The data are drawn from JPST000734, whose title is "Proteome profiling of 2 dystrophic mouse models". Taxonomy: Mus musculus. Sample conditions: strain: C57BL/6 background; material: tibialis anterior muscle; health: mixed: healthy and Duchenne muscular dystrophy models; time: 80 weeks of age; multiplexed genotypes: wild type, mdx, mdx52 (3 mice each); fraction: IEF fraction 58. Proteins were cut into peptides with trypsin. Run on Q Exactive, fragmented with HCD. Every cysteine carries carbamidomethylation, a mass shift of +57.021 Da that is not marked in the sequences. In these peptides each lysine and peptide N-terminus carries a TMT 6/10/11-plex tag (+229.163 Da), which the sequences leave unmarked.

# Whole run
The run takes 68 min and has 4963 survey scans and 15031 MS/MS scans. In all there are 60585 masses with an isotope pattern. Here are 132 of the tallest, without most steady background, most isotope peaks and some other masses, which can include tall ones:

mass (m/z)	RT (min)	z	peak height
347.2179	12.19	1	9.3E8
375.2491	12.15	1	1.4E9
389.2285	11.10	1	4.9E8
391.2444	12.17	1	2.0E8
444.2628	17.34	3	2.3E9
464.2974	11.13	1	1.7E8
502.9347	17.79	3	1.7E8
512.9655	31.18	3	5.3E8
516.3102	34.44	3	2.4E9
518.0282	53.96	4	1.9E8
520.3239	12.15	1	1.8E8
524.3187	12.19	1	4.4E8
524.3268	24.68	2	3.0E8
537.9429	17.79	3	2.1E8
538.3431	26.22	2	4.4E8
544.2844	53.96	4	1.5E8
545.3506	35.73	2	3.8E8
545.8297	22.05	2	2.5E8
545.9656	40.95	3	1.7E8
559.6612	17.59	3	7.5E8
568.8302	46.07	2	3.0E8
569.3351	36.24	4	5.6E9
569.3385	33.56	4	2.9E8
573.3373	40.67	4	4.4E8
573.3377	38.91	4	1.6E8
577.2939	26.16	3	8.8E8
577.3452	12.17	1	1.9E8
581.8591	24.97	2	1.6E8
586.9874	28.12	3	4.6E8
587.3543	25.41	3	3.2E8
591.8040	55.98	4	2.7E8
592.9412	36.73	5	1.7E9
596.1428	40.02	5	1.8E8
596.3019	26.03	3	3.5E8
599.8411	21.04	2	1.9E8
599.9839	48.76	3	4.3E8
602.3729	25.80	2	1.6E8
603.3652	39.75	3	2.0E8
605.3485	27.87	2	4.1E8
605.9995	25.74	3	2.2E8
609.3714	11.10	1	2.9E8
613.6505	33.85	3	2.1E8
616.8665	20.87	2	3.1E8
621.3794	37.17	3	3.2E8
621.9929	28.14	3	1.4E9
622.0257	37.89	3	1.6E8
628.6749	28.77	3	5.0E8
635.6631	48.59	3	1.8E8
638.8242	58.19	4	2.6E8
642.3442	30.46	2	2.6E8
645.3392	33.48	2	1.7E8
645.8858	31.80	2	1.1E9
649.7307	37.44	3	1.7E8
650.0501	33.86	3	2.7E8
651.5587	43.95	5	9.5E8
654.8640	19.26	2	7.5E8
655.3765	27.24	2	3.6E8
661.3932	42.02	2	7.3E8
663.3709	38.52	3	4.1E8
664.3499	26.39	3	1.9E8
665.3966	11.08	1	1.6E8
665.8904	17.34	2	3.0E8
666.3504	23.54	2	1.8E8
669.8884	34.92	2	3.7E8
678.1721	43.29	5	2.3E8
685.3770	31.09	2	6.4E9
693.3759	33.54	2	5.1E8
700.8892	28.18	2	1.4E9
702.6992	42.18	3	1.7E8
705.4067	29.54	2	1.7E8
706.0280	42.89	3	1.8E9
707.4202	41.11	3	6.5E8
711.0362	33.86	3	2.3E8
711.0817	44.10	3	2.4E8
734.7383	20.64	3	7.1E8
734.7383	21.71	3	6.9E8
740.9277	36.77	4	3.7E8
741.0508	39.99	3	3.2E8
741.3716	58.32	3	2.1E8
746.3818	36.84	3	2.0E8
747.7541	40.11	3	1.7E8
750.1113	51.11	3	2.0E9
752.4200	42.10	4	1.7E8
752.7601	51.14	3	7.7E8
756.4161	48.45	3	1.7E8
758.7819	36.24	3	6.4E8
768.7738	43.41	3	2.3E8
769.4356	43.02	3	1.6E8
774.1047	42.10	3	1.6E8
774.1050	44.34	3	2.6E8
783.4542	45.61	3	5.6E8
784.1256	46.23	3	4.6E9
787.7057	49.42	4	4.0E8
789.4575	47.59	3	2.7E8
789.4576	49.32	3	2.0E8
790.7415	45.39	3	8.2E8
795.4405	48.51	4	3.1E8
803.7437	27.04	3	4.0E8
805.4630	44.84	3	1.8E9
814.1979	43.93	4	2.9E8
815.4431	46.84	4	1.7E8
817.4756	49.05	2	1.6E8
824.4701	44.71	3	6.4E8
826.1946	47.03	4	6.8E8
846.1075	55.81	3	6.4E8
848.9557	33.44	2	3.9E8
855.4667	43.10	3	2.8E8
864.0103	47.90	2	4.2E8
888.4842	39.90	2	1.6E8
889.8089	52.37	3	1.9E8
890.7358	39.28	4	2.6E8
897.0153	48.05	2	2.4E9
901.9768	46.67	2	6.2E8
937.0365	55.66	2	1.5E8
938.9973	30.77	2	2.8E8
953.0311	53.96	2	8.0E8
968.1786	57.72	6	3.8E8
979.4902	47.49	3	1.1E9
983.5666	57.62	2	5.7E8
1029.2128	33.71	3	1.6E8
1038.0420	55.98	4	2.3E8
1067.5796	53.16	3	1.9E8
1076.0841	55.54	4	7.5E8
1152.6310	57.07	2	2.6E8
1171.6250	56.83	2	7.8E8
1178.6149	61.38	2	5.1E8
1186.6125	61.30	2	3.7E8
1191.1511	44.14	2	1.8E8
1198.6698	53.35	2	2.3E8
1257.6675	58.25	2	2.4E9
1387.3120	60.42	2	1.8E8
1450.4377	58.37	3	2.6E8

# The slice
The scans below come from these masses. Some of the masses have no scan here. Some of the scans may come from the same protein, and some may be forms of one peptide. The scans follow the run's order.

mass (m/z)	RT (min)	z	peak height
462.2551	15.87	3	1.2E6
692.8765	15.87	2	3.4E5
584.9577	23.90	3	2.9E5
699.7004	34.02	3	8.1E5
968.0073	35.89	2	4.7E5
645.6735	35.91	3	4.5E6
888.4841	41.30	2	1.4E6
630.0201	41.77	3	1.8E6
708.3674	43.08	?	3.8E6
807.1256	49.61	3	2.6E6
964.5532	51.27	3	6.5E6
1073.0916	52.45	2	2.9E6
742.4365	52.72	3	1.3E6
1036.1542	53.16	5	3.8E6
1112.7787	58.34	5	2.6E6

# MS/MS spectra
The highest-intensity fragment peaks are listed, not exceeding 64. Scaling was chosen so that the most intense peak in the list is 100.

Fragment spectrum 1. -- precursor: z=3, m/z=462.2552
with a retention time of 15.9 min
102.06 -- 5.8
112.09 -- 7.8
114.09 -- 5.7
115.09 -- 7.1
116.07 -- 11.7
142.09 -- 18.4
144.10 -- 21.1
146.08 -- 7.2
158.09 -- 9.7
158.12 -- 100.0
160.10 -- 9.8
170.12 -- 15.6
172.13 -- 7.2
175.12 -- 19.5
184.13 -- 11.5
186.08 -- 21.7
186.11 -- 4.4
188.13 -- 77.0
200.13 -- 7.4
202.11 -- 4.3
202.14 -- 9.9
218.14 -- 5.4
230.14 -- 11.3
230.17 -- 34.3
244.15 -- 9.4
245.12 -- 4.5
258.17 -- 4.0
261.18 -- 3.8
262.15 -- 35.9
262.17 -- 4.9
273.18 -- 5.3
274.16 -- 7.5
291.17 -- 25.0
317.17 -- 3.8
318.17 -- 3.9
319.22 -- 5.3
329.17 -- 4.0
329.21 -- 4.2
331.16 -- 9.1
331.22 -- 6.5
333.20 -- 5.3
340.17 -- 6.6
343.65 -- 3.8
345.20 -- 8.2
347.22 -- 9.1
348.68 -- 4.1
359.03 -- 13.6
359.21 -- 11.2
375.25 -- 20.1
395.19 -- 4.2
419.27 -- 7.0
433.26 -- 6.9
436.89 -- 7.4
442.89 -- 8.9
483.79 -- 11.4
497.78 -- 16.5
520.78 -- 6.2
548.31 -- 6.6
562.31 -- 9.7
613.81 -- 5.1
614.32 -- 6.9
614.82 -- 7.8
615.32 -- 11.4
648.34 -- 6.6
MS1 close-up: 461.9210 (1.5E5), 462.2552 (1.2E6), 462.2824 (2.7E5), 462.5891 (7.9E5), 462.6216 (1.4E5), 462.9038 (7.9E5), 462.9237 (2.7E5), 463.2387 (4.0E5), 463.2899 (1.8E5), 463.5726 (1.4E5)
Rank 1: DKYEESR (good, 95%)
From: Transforming, acidic coiled-coil containing protein 2 (Tacc2, E9Q8T1)
Labelled peaks:
mz,ion
262.15,y2
230.17,intact tag
175.12,y1
497.78,b4²⁺
158.09,y1-NH3
562.31,b5²⁺
345.20,b1
112.09,imm R-NH3
433.26,b3²⁺
520.78,y6²⁺
102.06,imm E
245.12,y2-NH3

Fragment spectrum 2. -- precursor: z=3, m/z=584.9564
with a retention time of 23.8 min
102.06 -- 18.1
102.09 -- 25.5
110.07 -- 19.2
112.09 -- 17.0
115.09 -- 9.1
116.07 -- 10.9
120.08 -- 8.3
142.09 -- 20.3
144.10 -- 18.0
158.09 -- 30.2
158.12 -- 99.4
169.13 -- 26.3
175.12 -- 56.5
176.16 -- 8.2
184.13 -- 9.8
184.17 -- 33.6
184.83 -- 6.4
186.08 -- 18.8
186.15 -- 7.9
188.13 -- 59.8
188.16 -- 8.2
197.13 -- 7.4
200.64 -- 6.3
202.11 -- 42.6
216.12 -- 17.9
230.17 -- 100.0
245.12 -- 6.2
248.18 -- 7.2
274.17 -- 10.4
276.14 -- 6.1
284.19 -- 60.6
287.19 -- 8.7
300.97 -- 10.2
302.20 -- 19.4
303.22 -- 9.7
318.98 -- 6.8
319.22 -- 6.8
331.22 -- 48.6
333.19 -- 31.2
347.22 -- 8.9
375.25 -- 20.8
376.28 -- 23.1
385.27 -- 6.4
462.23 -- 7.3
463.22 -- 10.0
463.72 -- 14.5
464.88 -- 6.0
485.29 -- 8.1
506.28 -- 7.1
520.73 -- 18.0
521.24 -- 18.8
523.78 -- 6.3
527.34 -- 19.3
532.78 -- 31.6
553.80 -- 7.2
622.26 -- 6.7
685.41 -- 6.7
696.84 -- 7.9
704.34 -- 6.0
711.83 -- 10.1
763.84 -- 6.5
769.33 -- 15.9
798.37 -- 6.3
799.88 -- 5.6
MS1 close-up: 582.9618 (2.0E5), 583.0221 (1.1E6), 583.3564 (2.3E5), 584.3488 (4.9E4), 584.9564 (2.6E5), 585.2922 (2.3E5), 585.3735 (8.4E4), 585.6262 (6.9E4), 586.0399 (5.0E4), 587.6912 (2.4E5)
Rank 1: TPVGEDRFCEASR (firm, 98%)
From: 182 kDa tankyrase-1-binding protein (Tnks1bp1, P58871)
Labelled peaks:
mz,ion
230.17,intact tag
175.12,y1
331.22,b1
333.19,y3
158.09,y1-NH3
527.34,b3
521.24,y8²⁺ isotope
102.06,imm E
520.73,y8²⁺
112.09,imm R-NH3
769.33,y6
711.83,y12²⁺
463.22,y7²⁺
303.22,a1
120.08,imm F
462.23,y4
622.26,y5
245.12,y2-NH3

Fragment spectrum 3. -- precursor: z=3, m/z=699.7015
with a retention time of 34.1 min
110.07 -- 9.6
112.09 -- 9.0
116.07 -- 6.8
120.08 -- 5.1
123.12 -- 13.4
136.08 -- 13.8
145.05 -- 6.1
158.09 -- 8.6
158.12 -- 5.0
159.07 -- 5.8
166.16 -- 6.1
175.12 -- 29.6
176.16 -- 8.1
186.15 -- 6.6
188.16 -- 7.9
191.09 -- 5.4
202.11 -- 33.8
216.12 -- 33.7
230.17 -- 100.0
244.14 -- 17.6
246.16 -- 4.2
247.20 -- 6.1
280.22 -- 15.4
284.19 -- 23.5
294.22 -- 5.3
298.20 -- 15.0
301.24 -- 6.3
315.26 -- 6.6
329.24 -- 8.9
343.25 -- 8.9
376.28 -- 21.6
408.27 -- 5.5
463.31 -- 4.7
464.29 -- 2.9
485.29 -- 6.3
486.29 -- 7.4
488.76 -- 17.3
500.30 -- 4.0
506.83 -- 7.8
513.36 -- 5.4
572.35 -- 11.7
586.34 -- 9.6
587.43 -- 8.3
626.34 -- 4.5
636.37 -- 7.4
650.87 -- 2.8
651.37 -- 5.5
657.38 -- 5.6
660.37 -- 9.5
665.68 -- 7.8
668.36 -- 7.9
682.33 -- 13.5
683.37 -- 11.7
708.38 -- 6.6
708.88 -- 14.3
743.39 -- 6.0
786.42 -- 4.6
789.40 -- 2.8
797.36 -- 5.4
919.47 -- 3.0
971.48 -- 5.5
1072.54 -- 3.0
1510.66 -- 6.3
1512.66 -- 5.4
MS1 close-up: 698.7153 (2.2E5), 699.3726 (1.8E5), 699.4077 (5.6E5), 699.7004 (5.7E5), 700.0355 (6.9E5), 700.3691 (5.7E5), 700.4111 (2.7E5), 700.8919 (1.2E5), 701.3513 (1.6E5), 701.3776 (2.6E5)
Rank 1: KPVD[-18.0106]QYEDCYLAR (fair, 80%)
From: Serotransferrin (Tf, Q921I1), if the peptide is right
Labelled peaks:
mz,ion
230.17,intact tag
175.12,y1
136.08,imm Y
682.33,y5
112.09,imm R-NH3
158.09,y1-NH3
587.43,b1
708.38,b8²⁺
1510.66,y12
797.36,y6
294.22,b1²⁺
246.16,y2
650.87,b7²⁺

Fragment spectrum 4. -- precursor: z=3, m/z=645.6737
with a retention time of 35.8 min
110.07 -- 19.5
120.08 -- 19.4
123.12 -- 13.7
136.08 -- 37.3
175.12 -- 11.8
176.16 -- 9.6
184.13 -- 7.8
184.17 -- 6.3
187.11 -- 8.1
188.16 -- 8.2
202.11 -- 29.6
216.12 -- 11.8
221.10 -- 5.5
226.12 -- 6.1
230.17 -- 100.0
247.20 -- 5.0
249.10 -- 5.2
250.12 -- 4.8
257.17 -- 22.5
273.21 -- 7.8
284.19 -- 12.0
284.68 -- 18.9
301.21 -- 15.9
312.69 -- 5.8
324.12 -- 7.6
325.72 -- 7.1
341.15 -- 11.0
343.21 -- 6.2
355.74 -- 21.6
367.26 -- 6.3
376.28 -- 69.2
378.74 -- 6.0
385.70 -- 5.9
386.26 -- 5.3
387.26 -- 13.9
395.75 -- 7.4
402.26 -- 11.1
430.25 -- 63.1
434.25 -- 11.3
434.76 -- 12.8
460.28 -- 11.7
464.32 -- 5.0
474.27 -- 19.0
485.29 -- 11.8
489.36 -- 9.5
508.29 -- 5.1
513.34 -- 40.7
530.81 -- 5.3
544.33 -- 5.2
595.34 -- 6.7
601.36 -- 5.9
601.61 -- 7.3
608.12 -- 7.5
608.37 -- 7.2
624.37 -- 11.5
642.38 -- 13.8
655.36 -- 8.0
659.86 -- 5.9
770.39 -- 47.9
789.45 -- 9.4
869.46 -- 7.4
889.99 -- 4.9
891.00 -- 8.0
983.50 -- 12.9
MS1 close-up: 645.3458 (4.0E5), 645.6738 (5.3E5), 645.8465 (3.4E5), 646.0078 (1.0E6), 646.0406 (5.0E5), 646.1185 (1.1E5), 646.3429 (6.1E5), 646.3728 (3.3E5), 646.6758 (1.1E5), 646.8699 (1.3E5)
Rank 1: AEPQDVNYFEHK (firm, 99%)
From: PDZ and LIM domain protein 3 (Pdlim3, A0A1B0GSX6)
Labelled peaks:
mz,ion
230.17,intact tag
376.28,y1
430.25,b2
770.39,b5
513.34,y2
136.08,imm Y
257.17,y2²⁺
110.07,imm H
120.08,imm F
301.21,b1
642.38,y3
983.50,b7
624.37,y3-H2O
402.26,a2
341.15,internal PQD
789.45,y4
655.36,b4
273.21,a1
869.46,b6
226.12,internal PQ
312.69,y3-H2O²⁺

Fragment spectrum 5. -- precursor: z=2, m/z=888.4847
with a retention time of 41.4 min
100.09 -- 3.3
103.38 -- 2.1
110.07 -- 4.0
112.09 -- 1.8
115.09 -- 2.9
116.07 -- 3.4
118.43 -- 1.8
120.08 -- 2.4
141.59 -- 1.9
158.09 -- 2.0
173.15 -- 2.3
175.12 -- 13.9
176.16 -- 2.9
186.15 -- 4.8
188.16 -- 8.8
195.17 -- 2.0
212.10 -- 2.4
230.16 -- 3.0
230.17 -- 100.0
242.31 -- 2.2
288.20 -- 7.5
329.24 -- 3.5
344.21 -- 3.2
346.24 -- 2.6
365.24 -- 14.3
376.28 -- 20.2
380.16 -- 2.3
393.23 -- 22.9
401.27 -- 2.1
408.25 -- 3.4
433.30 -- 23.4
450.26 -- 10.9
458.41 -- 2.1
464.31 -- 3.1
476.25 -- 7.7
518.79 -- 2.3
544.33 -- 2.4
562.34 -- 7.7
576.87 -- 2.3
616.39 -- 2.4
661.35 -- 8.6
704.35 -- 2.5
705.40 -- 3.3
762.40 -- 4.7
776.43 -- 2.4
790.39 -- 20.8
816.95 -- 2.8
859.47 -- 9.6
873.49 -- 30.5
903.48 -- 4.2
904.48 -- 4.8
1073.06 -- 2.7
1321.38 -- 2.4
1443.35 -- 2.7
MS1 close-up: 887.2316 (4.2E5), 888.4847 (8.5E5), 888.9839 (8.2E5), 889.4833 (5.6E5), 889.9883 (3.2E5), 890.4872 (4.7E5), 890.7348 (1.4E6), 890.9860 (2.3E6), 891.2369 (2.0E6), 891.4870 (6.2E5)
Rank 1: YGPNELPAE[+14.0157]EGK (good, 90%)
From: Sarcoplasmic/endoplasmic reticulum calcium ATPase 1 (Atp2a1, Q8R429)
Labelled peaks:
mz,ion
230.17,intact tag
873.49,y6
433.30,y2
393.23,b1
790.39,b5
376.28,y1
365.24,a1
450.26,b2
661.35,b4
562.34,y3
904.48,b6 isotope
762.40,a5
903.48,b6
705.40,y4
776.43,y5
544.33,y3-H2O
212.10,internal PN

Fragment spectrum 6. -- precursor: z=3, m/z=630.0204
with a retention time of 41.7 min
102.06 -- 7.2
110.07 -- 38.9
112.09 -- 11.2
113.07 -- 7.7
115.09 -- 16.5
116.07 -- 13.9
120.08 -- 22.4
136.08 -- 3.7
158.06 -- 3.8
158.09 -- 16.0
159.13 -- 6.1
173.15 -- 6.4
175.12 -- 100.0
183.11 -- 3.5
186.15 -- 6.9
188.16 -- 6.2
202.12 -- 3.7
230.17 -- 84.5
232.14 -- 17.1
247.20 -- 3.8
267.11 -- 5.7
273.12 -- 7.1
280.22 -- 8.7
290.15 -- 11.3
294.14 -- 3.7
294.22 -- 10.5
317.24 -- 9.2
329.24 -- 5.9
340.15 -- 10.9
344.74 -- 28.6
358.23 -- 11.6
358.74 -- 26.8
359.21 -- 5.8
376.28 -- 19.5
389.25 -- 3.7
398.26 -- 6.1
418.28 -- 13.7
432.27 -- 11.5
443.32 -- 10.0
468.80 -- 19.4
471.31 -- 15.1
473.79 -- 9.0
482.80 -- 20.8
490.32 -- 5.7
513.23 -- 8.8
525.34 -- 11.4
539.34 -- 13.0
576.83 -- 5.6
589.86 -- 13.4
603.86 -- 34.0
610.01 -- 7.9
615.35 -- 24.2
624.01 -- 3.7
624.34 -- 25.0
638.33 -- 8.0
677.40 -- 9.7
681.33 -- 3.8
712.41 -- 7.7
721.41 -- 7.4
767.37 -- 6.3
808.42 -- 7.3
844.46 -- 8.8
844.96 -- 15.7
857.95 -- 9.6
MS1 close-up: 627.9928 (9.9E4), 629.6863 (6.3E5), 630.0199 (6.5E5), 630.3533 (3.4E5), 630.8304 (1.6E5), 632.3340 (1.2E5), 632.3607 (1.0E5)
Rank 1: KEFTLEFSRDR at M+2 (good, 90%)
From: Sarcoplasmic/endoplasmic reticulum calcium ATPase 1 (Atp2a1, Q8R429) (or a close relative)
Labelled peaks:
mz,ion
175.12,y1
230.17,intact tag
603.86,b6²⁺
358.74,b2²⁺
120.08,imm F
482.80,b4²⁺
158.09,y1-NH3
539.34,b5²⁺
432.27,b3²⁺
290.15,y2
112.09,imm R-NH3
294.22,b1²⁺
677.40,b7²⁺
473.79,b4-H2O²⁺
102.06,imm E
273.12,y2-NH3

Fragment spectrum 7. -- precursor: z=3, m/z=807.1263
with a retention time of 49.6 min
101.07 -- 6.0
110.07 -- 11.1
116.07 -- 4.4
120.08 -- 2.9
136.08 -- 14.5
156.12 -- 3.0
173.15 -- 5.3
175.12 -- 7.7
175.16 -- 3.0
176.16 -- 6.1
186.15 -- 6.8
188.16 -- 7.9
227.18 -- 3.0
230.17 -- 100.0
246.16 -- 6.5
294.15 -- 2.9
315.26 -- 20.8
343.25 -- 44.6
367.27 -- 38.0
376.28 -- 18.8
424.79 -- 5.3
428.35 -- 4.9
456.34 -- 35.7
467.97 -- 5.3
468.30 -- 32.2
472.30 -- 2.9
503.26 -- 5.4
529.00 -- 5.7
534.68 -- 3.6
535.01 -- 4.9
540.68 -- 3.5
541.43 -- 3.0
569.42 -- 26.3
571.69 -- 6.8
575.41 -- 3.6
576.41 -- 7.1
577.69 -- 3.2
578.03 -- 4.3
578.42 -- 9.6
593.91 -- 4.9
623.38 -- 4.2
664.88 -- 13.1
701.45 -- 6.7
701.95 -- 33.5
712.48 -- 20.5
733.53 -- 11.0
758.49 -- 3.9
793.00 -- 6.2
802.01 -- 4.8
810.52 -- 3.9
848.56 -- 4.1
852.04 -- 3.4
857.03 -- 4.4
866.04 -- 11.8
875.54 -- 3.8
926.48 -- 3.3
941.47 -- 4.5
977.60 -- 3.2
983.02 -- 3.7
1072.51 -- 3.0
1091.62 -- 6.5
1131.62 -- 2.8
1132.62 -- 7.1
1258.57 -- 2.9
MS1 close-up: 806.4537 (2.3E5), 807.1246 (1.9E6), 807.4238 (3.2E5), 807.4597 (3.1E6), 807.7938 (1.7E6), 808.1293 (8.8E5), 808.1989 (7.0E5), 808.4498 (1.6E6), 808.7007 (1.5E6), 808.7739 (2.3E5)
Rank 1: LLLE[+14.0157]YTDTSYEDKK (good, 90%)
From: Glutathione S-transferase Mu 2 (Gstm2, P15626)
Labelled peaks:
mz,ion
230.17,intact tag
343.25,b1
367.27,y2²⁺
456.34,b2
569.42,b3
315.26,a1
712.48,b4
376.28,y1
136.08,imm Y
664.88,y7²⁺
733.53,y2
1091.62,b7
424.79,y3²⁺
428.35,a2
848.56,y3
875.54,b5
977.60,y4
227.18,internal LL
541.43,a3

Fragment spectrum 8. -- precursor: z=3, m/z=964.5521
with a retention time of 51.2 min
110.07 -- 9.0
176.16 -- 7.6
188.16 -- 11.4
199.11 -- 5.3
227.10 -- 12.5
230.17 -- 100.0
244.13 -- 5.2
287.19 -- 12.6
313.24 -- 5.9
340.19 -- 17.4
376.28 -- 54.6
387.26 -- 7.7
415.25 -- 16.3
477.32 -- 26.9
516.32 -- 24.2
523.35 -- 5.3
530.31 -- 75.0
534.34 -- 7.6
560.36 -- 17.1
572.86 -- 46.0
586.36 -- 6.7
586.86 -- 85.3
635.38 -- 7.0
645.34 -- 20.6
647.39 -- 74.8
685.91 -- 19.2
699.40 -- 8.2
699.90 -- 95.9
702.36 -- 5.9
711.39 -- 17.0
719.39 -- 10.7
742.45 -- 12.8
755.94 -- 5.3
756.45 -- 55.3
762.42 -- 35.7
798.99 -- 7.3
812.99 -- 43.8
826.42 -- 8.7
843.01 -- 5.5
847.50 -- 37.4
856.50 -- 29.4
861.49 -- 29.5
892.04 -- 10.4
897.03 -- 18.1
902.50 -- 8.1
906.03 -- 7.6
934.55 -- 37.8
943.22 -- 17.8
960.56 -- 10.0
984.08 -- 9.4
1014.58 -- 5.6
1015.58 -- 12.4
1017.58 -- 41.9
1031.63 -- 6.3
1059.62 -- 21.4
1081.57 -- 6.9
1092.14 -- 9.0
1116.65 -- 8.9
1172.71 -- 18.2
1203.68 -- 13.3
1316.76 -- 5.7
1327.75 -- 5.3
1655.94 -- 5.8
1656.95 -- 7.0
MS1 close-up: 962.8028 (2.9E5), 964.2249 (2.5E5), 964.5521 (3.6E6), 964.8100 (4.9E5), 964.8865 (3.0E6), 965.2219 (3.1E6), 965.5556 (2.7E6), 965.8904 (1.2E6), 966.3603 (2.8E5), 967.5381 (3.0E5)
Rank 1: GQTEGKIPELLSVGVVDSM[+15.9949]TK (firm, 99%)
From: Leukocyte elastase inhibitor A (Serpinb1a, Q9D154)
Labelled peaks:
mz,ion
230.17,intact tag
699.90,b9²⁺
586.86,b7²⁺
530.31,b6²⁺
647.39,y4-CH4SO
756.45,b10²⁺
376.28,y1
812.99,b11²⁺
1017.58,y8-CH4SO
934.55,b14²⁺
847.50,b12-H2O²⁺
762.42,y5-CH4SO
861.49,y6-CH4SO
856.50,b12²⁺
477.32,y2
1059.62,b6
645.34,b4
1172.71,b7
897.03,b13-H2O²⁺
943.22,prec-CH4SO³⁺
340.19,internal IPE
560.36,y3-CH4SO
711.39,y4
415.25,b2
1203.68,y10-CH4SO
287.19,b1
227.10,internal PE
960.56,y7-CH4SO
984.08,b15²⁺
1116.65,y9-CH4SO
826.42,y5
387.26,a2
906.03,b13²⁺
1656.95,y14-CH4SO isotope
635.38,b8²⁺
1081.57,y8
1031.63,a6
702.36,b5
1655.94,y14-CH4SO
1316.76,y11-CH4SO
199.11,internal PE-CO
244.13,internal SVG

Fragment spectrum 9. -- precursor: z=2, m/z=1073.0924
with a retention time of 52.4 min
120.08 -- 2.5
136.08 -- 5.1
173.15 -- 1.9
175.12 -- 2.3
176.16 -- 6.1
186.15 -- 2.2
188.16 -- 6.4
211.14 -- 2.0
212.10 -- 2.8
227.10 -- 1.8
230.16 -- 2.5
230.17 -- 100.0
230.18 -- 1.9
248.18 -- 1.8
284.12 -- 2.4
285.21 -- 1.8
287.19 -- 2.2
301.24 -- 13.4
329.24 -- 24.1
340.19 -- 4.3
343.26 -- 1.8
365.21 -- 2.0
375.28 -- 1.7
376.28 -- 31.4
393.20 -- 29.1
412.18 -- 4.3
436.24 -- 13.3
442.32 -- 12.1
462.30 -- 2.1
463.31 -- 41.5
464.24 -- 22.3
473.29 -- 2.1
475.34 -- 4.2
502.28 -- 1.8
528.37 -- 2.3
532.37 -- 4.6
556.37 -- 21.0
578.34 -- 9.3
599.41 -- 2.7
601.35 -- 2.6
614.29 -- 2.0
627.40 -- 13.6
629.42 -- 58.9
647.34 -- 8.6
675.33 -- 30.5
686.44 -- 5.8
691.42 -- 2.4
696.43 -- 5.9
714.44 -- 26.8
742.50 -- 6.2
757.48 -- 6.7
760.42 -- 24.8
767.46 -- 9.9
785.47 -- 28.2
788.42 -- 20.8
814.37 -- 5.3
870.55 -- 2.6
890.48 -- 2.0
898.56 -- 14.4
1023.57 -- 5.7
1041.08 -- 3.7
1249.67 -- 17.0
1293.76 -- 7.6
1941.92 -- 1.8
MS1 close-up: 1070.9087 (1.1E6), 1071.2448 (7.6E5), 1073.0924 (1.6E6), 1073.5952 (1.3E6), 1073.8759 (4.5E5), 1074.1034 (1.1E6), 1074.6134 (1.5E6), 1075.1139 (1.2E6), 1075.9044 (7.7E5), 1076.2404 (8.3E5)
Rank 1: M[+31.9898]APNIPLEM[+15.9949]ELPGVK (good, 85%); or M[+31.9898]APNIP[+15.9949]LEMELPGVK (speculative, 5%)
The site of the modification is ambiguous.
From: PDZ and LIM domain protein 3 (Pdlim3, A0A1B0GSX6)
Labelled peaks (first sequence):
mz,ion
230.17,intact tag
629.42,y4
376.28,y1
675.33,b4
393.20,b1
760.42,a5
464.24,b2
788.42,b5
436.24,a2
647.34,a4
1293.76,y10-CH4SO
742.50,y5
532.37,y3
340.19,internal PLE
475.34,y2
1041.08,prec-CH4SO²⁺
365.21,a1

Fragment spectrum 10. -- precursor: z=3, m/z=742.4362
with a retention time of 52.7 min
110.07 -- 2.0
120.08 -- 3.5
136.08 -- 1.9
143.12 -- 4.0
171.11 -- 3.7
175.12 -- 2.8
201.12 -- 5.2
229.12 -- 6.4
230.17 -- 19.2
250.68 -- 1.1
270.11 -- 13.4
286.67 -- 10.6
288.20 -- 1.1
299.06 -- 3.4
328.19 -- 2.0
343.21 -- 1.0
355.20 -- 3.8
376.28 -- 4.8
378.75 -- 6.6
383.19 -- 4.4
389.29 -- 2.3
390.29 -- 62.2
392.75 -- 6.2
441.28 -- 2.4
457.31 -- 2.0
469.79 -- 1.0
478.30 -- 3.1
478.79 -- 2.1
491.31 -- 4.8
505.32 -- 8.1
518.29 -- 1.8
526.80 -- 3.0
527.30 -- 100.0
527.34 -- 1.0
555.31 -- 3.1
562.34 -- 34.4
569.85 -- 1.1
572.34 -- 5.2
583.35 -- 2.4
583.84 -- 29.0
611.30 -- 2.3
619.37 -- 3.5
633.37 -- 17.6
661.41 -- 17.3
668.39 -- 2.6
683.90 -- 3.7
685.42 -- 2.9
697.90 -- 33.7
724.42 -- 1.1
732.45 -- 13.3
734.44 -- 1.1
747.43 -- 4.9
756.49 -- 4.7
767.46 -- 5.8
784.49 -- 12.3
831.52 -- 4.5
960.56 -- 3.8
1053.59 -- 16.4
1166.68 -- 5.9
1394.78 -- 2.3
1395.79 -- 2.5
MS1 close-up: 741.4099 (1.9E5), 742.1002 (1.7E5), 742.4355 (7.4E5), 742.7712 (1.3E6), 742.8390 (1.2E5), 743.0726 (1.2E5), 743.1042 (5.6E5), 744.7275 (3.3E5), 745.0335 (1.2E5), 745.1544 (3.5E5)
Rank 1: no peptide assigned

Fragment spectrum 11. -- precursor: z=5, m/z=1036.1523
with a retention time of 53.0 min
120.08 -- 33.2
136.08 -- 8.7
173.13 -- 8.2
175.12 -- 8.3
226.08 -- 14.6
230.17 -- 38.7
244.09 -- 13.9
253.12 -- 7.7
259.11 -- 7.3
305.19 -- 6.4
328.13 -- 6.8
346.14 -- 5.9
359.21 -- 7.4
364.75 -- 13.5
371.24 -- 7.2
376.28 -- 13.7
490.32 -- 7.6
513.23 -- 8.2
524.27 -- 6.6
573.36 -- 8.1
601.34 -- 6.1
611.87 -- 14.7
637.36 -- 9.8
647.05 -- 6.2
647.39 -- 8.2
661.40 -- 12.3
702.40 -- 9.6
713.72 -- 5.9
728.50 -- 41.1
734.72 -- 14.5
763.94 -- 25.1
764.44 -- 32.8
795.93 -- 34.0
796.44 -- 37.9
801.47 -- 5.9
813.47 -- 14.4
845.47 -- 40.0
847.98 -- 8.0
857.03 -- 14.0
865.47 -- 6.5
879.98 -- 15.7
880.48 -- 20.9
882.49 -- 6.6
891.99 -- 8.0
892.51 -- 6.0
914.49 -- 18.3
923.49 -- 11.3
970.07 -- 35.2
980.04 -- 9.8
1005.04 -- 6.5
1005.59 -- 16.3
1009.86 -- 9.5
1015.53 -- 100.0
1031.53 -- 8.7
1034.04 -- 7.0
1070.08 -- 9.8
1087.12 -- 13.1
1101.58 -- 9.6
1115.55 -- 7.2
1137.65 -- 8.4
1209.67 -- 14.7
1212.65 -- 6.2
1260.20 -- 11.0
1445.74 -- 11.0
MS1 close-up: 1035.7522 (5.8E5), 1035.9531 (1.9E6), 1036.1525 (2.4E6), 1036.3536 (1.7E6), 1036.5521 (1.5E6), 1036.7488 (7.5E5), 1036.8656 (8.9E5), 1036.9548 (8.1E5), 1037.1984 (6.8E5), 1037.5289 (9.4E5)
Rank 1: M[+15.9949]FIIDKVDGDVCSLNEFSITGSTYAPEGEVLKNDKPVR (good, 90%)
From: Sarcoplasmic/endoplasmic reticulum calcium ATPase 1 (Atp2a1, Q8R429)
Labelled peaks:
mz,ion
728.50,y4
845.47,b11-H2O²⁺
230.17,intact tag
796.44,b10-H2O²⁺ isotope
970.07,y13²⁺
795.93,b10-H2O²⁺
120.08,imm F
1005.59,y14²⁺
1209.67,y18²⁺
611.87,b6²⁺
226.08,internal NE-H2O
857.03,y11²⁺
244.09,internal NE
364.75,y4²⁺
1087.12,y15²⁺
661.40,b7²⁺
1260.20,y19²⁺
637.36,b3
136.08,imm Y
1137.65,y16²⁺
175.12,y1
647.39,y13³⁺ isotope
573.36,b3-CH4SO
371.24,y3
524.27,b2
865.47,b5
647.05,y13³⁺
801.47,b5-CH4SO

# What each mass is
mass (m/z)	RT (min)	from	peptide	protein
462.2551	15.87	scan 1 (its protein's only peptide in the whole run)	DKYEESR	Tacc2 (rests on one peptide)
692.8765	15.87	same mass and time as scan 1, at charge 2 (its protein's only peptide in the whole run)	DKYEESR	Tacc2 (rests on one peptide)
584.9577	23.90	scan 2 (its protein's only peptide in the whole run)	TPVGEDRFCEASR	Tnks1bp1 (rests on one peptide)
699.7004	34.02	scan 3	KPVD[-18.0106]QYEDCYLAR (uncertain)	Tf, if the peptide is right
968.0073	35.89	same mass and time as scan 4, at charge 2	AEPQDVNYFEHK	Pdlim3
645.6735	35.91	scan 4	AEPQDVNYFEHK	Pdlim3
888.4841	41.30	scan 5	YGPNELPAE[+14.0157]EGK	Atp2a1
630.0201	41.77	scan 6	KEFTLEFSRDR at M+2	Atp2a1 (or a close relative)
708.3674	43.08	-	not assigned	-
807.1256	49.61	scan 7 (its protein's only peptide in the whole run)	LLLE[+14.0157]YTDTSYEDKK	Gstm2 (rests on one peptide)
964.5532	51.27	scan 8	GQTEGKIPELLSVGVVDSM[+15.9949]TK	Serpinb1a
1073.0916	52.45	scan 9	M[+31.9898]APNIPLEM[+15.9949]ELPGVK (site uncertain)	Pdlim3
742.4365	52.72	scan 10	not assigned	-
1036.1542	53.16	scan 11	M[+15.9949]FIIDKVDGDVCSLNEFSITGSTYAPEGEVLKNDKPVR	Atp2a1
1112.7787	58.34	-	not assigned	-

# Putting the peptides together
- Scans 4 and 9: 2 peptides of PDZ and LIM domain protein 3 (Pdlim3, A0A1B0GSX6). These scans cover residues 107-118 and 170-184 of its 364 residues.
- Scans 5, 6 and 11: 3 peptides of Sarcoplasmic/endoplasmic reticulum calcium ATPase 1 (Atp2a1, Q8R429). These scans cover residues 36-47, 366-403 and 481-491 of its 994 residues. 1 of the peptides could also come from a close relative.